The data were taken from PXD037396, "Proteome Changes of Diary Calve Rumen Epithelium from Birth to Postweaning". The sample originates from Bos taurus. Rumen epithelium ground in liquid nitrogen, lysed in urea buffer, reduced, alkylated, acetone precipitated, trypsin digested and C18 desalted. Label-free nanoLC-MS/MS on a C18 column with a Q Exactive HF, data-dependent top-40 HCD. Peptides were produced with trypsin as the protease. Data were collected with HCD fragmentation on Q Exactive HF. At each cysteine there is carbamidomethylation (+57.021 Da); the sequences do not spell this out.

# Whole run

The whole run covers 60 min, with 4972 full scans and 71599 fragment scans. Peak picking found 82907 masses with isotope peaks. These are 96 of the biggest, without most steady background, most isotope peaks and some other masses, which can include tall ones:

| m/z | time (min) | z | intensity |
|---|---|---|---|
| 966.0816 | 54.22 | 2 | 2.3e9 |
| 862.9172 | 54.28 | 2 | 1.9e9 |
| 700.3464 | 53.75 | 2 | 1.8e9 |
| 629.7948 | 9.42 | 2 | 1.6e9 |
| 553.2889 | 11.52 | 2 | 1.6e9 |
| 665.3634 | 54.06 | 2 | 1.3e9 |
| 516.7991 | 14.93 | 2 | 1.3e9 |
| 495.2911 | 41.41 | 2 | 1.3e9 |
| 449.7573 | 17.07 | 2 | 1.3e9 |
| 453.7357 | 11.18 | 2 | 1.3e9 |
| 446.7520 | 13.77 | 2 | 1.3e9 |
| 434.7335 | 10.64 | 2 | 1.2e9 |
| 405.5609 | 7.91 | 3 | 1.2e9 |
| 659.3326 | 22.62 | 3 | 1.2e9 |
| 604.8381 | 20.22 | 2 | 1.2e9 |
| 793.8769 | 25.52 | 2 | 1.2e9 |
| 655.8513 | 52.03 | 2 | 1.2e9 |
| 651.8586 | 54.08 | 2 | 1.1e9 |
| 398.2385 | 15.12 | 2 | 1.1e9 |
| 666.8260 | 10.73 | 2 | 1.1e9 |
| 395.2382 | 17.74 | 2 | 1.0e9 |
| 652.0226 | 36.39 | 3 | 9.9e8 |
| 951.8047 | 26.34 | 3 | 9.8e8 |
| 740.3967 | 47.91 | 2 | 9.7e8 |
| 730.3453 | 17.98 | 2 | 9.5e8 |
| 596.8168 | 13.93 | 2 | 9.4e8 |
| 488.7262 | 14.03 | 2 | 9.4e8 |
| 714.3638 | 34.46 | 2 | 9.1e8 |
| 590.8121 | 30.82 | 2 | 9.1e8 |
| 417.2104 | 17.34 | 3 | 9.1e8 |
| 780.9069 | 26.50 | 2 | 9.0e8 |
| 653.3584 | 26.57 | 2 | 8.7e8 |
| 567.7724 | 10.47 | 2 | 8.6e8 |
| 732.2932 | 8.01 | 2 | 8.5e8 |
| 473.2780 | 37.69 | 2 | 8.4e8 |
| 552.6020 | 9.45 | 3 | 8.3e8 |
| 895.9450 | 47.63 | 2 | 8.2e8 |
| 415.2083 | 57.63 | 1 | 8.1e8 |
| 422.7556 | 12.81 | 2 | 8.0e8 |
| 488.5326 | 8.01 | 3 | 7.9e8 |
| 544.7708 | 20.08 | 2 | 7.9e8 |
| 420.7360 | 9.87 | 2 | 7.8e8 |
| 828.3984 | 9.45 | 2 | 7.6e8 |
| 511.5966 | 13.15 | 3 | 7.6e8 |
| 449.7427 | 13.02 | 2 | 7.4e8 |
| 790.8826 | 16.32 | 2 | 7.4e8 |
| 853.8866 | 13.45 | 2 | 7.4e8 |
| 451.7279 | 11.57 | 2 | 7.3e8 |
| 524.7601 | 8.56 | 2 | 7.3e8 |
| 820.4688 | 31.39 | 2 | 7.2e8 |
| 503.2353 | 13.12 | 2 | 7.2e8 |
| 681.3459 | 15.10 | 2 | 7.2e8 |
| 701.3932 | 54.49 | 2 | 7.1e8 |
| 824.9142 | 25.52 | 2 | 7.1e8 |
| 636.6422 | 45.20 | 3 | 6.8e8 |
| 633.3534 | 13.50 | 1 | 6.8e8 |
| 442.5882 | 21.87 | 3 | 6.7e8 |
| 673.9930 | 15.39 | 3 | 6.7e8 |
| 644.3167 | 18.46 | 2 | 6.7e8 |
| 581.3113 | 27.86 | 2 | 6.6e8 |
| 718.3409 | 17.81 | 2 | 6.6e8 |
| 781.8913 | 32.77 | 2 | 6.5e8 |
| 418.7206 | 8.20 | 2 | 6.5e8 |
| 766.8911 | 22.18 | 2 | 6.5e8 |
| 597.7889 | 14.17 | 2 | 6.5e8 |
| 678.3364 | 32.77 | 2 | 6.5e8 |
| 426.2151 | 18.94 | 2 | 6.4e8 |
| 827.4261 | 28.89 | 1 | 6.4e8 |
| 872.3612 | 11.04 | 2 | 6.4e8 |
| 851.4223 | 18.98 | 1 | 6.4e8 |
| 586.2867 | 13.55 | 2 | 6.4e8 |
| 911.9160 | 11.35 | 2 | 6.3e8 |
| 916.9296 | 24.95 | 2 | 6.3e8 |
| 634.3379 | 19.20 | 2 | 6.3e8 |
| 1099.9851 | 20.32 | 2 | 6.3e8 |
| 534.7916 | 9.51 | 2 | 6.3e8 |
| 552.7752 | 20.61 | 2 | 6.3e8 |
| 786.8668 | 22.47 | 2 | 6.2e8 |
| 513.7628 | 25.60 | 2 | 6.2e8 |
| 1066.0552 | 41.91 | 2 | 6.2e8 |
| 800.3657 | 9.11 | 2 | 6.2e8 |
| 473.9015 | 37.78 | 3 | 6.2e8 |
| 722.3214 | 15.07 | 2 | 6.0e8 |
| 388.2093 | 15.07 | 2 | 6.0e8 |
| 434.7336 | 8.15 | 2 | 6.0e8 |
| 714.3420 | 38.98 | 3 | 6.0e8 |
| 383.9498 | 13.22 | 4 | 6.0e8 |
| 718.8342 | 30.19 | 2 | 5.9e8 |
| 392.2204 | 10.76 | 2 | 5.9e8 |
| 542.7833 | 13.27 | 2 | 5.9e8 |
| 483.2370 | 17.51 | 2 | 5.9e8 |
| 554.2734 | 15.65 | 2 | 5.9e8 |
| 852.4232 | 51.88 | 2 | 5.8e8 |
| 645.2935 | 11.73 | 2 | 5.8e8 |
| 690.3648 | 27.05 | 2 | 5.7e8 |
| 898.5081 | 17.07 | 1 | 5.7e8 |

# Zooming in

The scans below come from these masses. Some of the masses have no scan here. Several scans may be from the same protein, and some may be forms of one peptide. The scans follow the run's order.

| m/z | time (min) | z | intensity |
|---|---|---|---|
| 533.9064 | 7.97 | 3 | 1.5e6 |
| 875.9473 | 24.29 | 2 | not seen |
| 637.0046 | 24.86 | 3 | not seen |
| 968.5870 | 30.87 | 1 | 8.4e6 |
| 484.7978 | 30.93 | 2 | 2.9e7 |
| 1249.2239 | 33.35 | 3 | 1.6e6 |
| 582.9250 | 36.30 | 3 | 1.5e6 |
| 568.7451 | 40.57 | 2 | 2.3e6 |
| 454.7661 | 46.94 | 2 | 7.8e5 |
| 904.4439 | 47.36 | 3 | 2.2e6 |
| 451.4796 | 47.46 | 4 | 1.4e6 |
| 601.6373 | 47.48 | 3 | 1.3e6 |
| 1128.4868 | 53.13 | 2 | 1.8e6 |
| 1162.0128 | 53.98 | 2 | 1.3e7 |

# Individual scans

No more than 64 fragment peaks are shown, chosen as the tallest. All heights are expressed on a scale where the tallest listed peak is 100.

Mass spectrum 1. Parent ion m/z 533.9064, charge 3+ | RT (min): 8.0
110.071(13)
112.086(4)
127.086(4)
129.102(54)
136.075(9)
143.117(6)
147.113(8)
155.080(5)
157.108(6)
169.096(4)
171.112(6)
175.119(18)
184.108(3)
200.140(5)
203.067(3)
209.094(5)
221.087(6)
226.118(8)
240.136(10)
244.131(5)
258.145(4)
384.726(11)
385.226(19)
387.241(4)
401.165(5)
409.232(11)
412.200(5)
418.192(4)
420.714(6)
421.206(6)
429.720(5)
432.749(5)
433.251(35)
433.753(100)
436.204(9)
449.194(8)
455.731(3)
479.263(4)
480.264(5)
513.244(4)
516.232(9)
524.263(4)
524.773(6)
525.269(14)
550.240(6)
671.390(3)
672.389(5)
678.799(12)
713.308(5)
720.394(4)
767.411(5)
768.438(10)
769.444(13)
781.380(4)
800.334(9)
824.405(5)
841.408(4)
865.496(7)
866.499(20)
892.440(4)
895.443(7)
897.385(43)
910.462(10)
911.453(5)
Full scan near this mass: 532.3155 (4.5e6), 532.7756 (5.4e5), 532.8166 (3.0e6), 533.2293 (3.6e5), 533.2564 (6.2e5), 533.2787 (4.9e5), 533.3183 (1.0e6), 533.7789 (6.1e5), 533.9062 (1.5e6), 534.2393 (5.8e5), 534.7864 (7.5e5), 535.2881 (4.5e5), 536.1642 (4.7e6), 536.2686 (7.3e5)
Rank 1: DKSDEKPSYCNTR
Est. probability: 0.98
Protein: Prolow-density lipoprotein receptor-related protein 1 (LRP1, E1BGJ0)
Fragment annotation:
| m/z | ion |
|---|---|
| 175.12 | y1 +R |
| 550.24 | y4 +CNT |
| 713.31 | y5 +Y |
| 800.33 | y6 +S |
| 897.39 | y7 +P |
| 449.19 | y7(2+) |
| 513.24 | y8(2+) +K |
| 678.80 | y11(2+) +SDE |
| 244.13 | b2 +DK |
| 157.11 | y1-18 |
| 226.12 | b2-18 |
| 112.09 | imm(R-17) |
| 136.08 | imm(Y) |

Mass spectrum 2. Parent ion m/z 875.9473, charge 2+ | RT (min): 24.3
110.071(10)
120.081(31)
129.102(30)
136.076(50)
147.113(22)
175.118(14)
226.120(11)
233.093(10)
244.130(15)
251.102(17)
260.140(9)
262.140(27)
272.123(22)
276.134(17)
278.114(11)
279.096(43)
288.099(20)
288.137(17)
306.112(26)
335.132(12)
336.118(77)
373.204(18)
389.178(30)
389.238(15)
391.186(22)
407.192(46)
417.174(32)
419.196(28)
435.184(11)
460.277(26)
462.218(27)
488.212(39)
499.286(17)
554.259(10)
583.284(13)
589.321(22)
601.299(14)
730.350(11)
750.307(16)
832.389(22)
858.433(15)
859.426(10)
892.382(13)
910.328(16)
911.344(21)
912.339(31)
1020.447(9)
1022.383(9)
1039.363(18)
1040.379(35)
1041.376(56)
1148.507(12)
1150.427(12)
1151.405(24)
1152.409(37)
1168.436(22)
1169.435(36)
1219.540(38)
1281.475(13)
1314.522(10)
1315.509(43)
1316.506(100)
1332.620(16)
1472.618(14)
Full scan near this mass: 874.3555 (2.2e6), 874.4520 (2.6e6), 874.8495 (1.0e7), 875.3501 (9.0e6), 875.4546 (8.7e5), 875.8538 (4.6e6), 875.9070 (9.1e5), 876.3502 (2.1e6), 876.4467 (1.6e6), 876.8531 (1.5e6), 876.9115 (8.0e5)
Rank 1: TWEALEKCKDAGLTK isolated at M+1
Est. probability: 0.70
Protein: NADP-dependent oxidoreductase domain-containing protein (LOC538060, A0ABI0NIP5), if the peptide is right
Fragment annotation:
| m/z | ion |
|---|---|
| 147.11 | y1 +K |
| 288.14 | b2 +TW |
| 417.17 | b3 +E |
| 488.21 | b4 +A |
| 601.30 | b5 +L |
| 730.35 | b6 +E |
| 858.43 | b7 +K |
| 1332.62 | b11 |
| 129.10 | y1-18 |
| 583.28 | b5-18 |
| 260.14 | a2 |
| 389.18 | a3 |

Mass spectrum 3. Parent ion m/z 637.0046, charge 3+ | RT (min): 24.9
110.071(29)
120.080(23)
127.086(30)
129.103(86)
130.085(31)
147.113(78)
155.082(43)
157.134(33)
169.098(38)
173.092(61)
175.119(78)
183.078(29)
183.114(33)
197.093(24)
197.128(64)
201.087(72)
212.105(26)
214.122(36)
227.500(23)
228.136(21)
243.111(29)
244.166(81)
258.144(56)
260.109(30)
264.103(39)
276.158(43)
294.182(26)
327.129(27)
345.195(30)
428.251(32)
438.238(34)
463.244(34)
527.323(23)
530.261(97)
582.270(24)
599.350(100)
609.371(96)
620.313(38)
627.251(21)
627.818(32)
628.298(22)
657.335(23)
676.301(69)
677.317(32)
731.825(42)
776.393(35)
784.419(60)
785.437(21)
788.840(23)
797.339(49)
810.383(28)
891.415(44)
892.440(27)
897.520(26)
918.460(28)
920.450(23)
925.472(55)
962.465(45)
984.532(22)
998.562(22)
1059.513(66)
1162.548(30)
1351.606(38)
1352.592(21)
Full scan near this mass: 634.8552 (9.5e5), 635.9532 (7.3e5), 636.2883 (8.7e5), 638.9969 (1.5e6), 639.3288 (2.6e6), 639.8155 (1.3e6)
Rank 1: KVGELQELSPNDPQVQK
Est. probability: 0.90
Protein: Cystatin E/M (CST6, Q5DPW9)
Fragment annotation:
| m/z | ion |
|---|---|
| 147.11 | y1 +K |
| 599.35 | y5 |
| 925.47 | y8 +PND |
| 463.24 | y8(2+) |
| 627.82 | y11(2+) +ELS |
| 527.32 | b5 |
| 784.42 | b7 +QE |
| 984.53 | b9 +LS |
| 129.10 | y1-18 |
| 130.09 | y1-17 |
| 258.14 | y2-17 |

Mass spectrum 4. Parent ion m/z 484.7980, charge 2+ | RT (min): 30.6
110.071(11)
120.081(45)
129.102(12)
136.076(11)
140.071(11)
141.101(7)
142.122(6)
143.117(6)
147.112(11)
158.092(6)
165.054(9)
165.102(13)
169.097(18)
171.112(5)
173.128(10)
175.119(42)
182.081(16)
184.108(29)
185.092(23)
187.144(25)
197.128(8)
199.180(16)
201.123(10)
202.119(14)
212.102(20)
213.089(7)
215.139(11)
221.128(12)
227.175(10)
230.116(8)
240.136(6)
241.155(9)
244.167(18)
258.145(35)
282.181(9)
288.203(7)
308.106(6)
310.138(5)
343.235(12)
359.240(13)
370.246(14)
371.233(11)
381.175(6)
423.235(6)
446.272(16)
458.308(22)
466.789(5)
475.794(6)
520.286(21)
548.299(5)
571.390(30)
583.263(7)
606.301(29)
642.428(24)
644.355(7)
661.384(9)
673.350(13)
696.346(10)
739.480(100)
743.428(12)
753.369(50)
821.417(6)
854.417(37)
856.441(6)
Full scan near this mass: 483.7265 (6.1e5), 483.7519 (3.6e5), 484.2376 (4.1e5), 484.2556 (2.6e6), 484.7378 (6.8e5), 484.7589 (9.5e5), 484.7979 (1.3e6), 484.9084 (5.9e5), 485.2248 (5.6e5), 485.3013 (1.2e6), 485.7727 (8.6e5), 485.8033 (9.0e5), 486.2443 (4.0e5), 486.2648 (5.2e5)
Rank 1: QTPALVALR
Est. probability: 0.99
Protein: NADP-dependent oxidoreductase domain-containing protein (LOC538060, A0ABI0NIP5)
Fragment annotation:
| m/z | ion |
|---|---|
| 175.12 | y1 +R |
| 288.20 | y2 +L |
| 359.24 | y3 +A |
| 458.31 | y4 +V |
| 571.39 | y5 +L |
| 642.43 | y6 +A |
| 739.48 | y7 +P |
| 370.25 | y7(2+) |
| 230.12 | b2 +QT |
| 158.09 | y1-17 |
| 212.10 | b2-18 |
| 213.09 | b2-17 |
| 310.14 | b3-17 |
| 381.18 | b4-17 |
| 202.12 | a2 |
| 475.79 | p-18(2+) |
| 282.18 | int(PAL) |

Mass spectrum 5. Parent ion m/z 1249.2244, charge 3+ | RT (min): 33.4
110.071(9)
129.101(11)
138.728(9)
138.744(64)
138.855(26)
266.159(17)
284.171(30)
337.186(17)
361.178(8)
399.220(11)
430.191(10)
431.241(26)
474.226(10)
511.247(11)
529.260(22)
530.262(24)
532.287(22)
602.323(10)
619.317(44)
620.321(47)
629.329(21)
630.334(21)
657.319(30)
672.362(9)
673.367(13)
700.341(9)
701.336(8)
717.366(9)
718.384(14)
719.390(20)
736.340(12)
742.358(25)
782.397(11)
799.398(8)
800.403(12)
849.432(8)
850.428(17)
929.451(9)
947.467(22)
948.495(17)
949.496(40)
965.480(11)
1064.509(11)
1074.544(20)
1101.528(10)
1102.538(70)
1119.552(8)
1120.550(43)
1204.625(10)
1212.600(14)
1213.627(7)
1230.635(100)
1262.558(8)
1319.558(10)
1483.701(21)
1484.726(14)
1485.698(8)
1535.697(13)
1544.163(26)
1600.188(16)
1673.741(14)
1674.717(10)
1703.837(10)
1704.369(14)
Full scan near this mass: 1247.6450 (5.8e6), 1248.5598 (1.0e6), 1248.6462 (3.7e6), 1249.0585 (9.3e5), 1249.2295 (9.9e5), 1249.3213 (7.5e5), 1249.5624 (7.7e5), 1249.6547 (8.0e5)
Rank 1: none found

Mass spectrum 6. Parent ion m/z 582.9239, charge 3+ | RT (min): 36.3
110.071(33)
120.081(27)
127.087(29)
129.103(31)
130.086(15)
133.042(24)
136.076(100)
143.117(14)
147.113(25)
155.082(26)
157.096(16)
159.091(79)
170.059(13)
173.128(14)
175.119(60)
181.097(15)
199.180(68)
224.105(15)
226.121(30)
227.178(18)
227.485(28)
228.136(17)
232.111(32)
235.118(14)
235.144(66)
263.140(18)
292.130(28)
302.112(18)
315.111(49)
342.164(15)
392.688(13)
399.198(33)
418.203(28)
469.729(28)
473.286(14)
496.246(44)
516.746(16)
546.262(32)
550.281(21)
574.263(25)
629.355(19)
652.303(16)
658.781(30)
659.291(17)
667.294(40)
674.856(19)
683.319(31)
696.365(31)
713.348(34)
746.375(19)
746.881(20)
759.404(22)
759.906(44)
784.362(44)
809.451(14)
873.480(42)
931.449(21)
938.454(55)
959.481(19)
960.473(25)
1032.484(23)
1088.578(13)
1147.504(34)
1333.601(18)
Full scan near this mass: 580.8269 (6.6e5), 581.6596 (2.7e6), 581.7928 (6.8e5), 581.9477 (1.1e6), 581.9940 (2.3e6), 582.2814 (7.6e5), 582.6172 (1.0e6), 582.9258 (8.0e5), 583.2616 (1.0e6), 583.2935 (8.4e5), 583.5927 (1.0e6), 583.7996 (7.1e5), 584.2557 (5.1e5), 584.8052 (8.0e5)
Rank 1: GPCVWDTFTHQGGER
Est. probability: 0.99
Protein: Cytosolic beta-glucosidase (GBA3, A0A3Q1M378)
Fragment annotation:
| m/z | ion |
|---|---|
| 175.12 | y1 +R |
| 181.10 | y3(2+) +GE |
| 418.20 | y4 +G |
| 546.26 | y5 +Q |
| 683.32 | y6 +H |
| 342.16 | y6(2+) |
| 784.36 | y7 +T |
| 392.69 | y7(2+) |
| 931.45 | y8 +F |
| 1032.48 | y9 +T |
| 516.75 | y9(2+) |
| 1147.50 | y10 +D |
| 574.26 | y10(2+) |
| 1333.60 | y11 +W |
| 667.29 | y11(2+) |
| 155.08 | b2 +GP |
| 315.11 | b3 +C |
| 658.78 | y11-17(2+) |
| 127.09 | a2 |
| 110.07 | imm(H) |
| 120.08 | imm(F) |
| 133.04 | imm(C(cam)) |
| 159.09 | imm(W) |

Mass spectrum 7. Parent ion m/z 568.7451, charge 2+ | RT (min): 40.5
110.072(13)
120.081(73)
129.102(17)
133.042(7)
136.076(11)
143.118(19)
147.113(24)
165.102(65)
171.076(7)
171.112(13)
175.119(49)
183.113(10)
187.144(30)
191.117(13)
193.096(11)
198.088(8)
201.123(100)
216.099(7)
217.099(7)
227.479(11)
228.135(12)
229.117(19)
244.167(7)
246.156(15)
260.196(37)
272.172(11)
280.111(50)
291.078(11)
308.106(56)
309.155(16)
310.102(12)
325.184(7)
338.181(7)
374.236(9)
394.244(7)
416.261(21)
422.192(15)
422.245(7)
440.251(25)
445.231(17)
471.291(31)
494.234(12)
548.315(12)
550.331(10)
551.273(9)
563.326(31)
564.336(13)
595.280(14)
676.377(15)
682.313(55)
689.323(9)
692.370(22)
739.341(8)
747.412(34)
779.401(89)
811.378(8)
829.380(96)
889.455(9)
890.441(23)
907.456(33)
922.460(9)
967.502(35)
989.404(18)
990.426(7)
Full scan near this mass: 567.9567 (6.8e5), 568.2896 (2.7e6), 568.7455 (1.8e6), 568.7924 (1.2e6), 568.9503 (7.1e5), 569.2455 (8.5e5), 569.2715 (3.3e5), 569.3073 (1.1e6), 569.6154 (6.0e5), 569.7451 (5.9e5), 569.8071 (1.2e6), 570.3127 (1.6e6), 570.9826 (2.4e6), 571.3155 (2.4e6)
Rank 1: FCFSTFGDR
Est. probability: 0.99
Protein: Cytosolic beta-glucosidase (GBA3, A0A3Q1M378)
Fragment annotation:
| m/z | ion |
|---|---|
| 175.12 | y1 +R |
| 494.23 | y4 +FGD |
| 595.28 | y5 +T |
| 682.31 | y6 +S |
| 829.38 | y7 +F |
| 989.40 | y8 +C |
| 308.11 | b2 +FC |
| 811.38 | y7-18 |
| 280.11 | a2 |
| 120.08 | imm(F) |
| 133.04 | imm(C(cam)) |
Probable second peptide in the scan: DLQSEFGIAR, charge 2, m/z 568.29; its peaks: b2 229.12, y2 246.16, y4 416.26, y5 563.33, y6 692.37, y7 779.40, y8 907.46

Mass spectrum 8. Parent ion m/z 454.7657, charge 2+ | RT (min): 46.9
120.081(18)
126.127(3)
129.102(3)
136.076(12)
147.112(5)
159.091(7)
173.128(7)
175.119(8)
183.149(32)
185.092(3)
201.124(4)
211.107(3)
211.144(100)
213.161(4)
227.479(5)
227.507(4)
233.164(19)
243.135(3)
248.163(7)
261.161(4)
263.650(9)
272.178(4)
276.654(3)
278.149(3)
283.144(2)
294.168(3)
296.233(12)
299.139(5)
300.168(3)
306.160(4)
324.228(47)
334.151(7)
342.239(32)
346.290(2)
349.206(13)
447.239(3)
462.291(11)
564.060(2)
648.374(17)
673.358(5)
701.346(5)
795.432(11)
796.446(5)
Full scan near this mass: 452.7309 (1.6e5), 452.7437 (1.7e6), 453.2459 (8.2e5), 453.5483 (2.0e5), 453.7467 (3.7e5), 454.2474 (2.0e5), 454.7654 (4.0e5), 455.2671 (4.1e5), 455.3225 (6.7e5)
Rank 1: IFWLTTK
Est. probability: 0.99
Protein: LLGL scribble cell polarity complex component 2 (LLGL2, A0AAA9SWS7)
Fragment annotation:
| m/z | ion |
|---|---|
| 147.11 | y1 +K |
| 248.16 | y2 +T |
| 349.21 | y3 +T |
| 462.29 | y4 +L |
| 648.37 | y5 +W |
| 795.43 | y6 +F |
| 261.16 | b2 +IF |
| 447.24 | b3 +W |
| 129.10 | y1-18 |
| 233.16 | a2 |
| 120.08 | imm(F) |
| 159.09 | imm(W) |

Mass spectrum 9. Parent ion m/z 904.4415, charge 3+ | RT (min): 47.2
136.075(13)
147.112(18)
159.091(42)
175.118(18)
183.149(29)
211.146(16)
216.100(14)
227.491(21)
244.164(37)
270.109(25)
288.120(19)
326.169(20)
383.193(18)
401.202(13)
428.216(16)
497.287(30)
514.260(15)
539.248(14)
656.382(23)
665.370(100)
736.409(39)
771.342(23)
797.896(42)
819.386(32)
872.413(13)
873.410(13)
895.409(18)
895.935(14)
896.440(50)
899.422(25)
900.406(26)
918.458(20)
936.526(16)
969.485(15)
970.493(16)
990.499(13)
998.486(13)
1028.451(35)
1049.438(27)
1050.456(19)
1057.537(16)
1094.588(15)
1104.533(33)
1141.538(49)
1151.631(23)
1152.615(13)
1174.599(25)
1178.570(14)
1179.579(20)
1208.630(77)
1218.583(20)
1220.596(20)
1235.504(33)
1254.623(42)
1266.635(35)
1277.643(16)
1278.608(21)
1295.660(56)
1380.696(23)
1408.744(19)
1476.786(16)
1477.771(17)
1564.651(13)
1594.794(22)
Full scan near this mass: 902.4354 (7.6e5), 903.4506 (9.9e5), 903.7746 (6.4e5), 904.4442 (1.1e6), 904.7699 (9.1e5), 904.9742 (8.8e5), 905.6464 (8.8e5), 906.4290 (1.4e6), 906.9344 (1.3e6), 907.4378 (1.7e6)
Rank 1: QSTHFSTMEWPIDGGTSLAPAPPQR
Est. probability: 0.90
Protein: LLGL scribble cell polarity complex component 2 (LLGL2, A0AAA9SWS7)
Fragment annotation:
| m/z | ion |
|---|---|
| 175.12 | y1 +R |
| 497.29 | y4 +PPQ |
| 665.37 | y6 +PA |
| 736.41 | y7 +A |
| 936.53 | y9 +SL |
| 1094.59 | y11 +GT |
| 1151.63 | y12 +G |
| 1266.64 | y13 +D |
| 1476.79 | y15 +PI |
| 896.44 | y17(2+) +EW |
| 216.10 | b2 +QS |
| 1049.44 | b9 |
| 1235.50 | b10 +W |
| 771.34 | b7-18 |
| 326.17 | int(PID) |
| 383.19 | int(PIDG) |
| 159.09 | imm(W) |
Probable second peptide in the scan: GETLLSPLVMCGPHGLK, charge 2, m/z 904.98; its peaks: y1 147.11, b3 288.12, b4 401.20, y8 899.42, y9 998.49, y11 1208.63, y12 1295.66, y13 1408.74

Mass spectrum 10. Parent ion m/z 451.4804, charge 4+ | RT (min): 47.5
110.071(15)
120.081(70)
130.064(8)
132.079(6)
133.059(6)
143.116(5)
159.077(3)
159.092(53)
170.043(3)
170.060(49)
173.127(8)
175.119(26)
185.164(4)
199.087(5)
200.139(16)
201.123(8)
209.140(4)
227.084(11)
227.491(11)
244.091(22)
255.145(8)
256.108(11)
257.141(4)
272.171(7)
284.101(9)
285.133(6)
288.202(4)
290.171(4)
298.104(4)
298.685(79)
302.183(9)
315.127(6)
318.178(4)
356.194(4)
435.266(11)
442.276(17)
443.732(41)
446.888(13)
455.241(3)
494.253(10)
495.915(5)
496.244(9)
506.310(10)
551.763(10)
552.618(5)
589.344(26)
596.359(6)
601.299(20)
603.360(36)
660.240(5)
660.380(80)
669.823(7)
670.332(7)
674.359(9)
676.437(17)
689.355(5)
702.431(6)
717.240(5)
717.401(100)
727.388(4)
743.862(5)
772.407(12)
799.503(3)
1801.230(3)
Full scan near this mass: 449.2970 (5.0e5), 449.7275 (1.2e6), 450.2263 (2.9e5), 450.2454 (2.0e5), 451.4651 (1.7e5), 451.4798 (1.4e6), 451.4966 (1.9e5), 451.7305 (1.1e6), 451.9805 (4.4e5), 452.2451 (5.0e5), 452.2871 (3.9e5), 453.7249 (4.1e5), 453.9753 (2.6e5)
Rank 1: FGLFHVDFEDPARPR
Est. probability: 0.99
Protein: Cytosolic beta-glucosidase (GBA3, A0A3Q1M378)
Fragment annotation:
| m/z | ion |
|---|---|
| 175.12 | y1 +R |
| 272.17 | y2 +P |
| 596.36 | y5 +PAR |
| 298.69 | y5(2+) |
| 356.19 | y6(2+) +D |
| 494.25 | y8(2+) +FE |
| 551.76 | y9(2+) +D |
| 601.30 | y10(2+) +V |
| 669.82 | y11(2+) +H |
| 446.89 | y11(3+) |
| 495.92 | y12(3+) +F |
| 552.62 | y14(3+) +GL |
| 318.18 | b3 +FGL |
| 255.15 | y2-17 |
| 290.17 | y5-17(2+) |
| 455.24 | int(GLFH) |
| 110.07 | imm(H) |
| 120.08 | imm(F) |
| 496.24 | y12(3+)+i |

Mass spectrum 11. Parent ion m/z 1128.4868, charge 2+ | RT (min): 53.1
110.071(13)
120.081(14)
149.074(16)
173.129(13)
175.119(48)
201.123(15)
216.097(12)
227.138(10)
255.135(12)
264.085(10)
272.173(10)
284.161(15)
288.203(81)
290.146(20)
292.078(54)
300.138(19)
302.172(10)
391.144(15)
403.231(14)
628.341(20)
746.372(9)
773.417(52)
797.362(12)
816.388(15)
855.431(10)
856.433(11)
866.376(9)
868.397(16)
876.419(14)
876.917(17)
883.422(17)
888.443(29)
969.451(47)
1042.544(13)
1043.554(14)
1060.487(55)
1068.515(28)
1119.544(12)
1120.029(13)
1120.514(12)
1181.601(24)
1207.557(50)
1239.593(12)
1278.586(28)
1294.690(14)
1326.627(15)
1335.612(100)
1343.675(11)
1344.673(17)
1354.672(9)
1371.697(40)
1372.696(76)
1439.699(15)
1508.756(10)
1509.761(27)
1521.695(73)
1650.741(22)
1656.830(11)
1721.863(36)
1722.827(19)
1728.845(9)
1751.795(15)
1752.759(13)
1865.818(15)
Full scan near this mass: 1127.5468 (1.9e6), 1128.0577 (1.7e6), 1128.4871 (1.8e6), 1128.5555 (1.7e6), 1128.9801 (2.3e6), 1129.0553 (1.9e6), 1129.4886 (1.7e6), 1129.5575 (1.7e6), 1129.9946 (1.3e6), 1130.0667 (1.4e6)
Rank 1: MCVNTEWGAFGDDGALEDIR
Est. probability: 0.99
Protein: hexokinase (HK1, A0A3Q1M0F0)
Fragment annotation:
| m/z | ion |
|---|---|
| 175.12 | y1 +R |
| 288.20 | y2 +I |
| 403.23 | y3 +D |
| 773.42 | y7 |
| 888.44 | y8 +D |
| 1060.49 | y10 +GD |
| 1207.56 | y11 +F |
| 1278.59 | y12 +A |
| 1335.61 | y13 +G |
| 1521.70 | y14 +W |
| 1650.74 | y15 +E |
| 1751.80 | y16 +T |
| 1865.82 | y17 +N |
| 292.08 | b2 +MC |
| 391.14 | b3 +V |
| 264.09 | a2 |
| 216.10 | int(NT) |
| 120.08 | imm(F) |

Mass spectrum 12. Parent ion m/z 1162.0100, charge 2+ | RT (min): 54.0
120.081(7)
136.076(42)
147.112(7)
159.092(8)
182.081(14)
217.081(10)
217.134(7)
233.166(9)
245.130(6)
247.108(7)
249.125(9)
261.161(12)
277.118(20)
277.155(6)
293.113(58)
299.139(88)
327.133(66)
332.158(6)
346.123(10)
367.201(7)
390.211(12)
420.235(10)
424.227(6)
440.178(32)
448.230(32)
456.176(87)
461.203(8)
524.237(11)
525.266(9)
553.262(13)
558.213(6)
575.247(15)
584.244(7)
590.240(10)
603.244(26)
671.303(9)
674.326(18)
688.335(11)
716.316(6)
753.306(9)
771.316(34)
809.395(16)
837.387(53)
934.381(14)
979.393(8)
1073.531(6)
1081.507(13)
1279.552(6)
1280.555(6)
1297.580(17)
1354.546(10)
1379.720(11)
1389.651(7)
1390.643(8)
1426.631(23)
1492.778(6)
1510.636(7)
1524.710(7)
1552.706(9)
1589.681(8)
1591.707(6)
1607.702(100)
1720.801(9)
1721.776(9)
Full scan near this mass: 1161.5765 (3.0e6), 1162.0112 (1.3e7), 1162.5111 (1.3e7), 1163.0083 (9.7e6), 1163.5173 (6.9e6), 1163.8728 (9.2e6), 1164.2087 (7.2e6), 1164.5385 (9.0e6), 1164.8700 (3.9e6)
Rank 1: YYEFLPGVGHPEYPFSEEY
Est. probability: 0.99
Protein: NADP-dependent oxidoreductase domain-containing protein (LOC538060, A0ABI0NIP5)
Fragment annotation:
| m/z | ion |
|---|---|
| 182.08 | y1 +Y |
| 771.32 | y6 |
| 934.38 | y7 +Y |
| 1354.55 | y11 |
| 1510.64 | y13 +GV |
| 1607.70 | y14 +P |
| 1720.80 | y15 +L |
| 327.13 | b2 +YY |
| 456.18 | b3 +E |
| 603.24 | b4 +F |
| 1389.65 | b12 |
| 1552.71 | b13 +Y |
| 293.11 | y2-18 |
| 753.31 | y6-18 |
| 1589.68 | y14-18 |
| 299.14 | a2 |
| 575.25 | a4 |
| 1524.71 | a13 |
| 217.08 | int(SE) |
| 217.13 | int(PF-28) |
| 233.17 | int(FL-28) |
| 245.13 | int(PF) |
| 249.13 | int(EF-28) |
| 261.16 | int(FL) |
| 277.12 | int(EF) |
| 332.16 | int(PFS) |
| 346.12 | int(SEE) |
| 440.18 | int(YEF) |
| 448.23 | int(PGVGH) |
| 461.20 | int(PFSE) |
| 553.26 | int(YEFL) |
| 590.24 | int(PFSEE) |
| 120.08 | imm(F) |
| 136.08 | imm(Y) |
| 1390.64 | b12+i |

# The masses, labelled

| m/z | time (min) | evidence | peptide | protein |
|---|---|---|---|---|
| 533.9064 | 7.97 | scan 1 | DKSDEKPSYCNTR | LRP1 |
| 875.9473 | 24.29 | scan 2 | TWEALEKCKDAGLTK isolated at M+1 (uncertain) | NADP-dependent oxidoreductase domain-containing protein (A0ABI0NIP5), if the peptide is right |
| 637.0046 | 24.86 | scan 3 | KVGELQELSPNDPQVQK | CST6 |
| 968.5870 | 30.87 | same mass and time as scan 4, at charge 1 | QTPALVALR | NADP-dependent oxidoreductase domain-containing protein (A0ABI0NIP5) |
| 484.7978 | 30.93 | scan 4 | QTPALVALR | NADP-dependent oxidoreductase domain-containing protein (A0ABI0NIP5) |
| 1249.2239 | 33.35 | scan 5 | unlabelled | - |
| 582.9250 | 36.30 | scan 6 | GPCVWDTFTHQGGER | GBA3 |
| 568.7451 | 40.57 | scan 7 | FCFSTFGDR | GBA3 |
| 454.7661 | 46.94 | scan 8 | IFWLTTK | LLGL2 |
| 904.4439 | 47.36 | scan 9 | QSTHFSTMEWPIDGGTSLAPAPPQR | LLGL2 |
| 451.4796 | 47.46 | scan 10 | FGLFHVDFEDPARPR | GBA3 |
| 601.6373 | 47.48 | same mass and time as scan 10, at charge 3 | FGLFHVDFEDPARPR | GBA3 |
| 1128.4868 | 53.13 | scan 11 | MCVNTEWGAFGDDGALEDIR | HK1 |
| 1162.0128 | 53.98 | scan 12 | YYEFLPGVGHPEYPFSEEY | NADP-dependent oxidoreductase domain-containing protein (A0ABI0NIP5) |

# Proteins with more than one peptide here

- Scans 4 and 12: 2 peptides of NADP-dependent oxidoreductase domain-containing protein (LOC538060, A0ABI0NIP5). These scans cover residues 250-258 and 305-323 of its 323 residues. Scan 2 may belong here too.
- Scans 6, 7 and 10: 3 peptides of Cytosolic beta-glucosidase (GBA3, A0A3Q1M378). These scans cover residues 28-42, 148-156 and 472-486 of its 508 residues.
- Scans 8 and 9: 2 peptides of LLGL scribble cell polarity complex component 2 (LLGL2, A0AAA9SWS7). These scans cover residues 373-379 and 498-522 of its 1109 residues.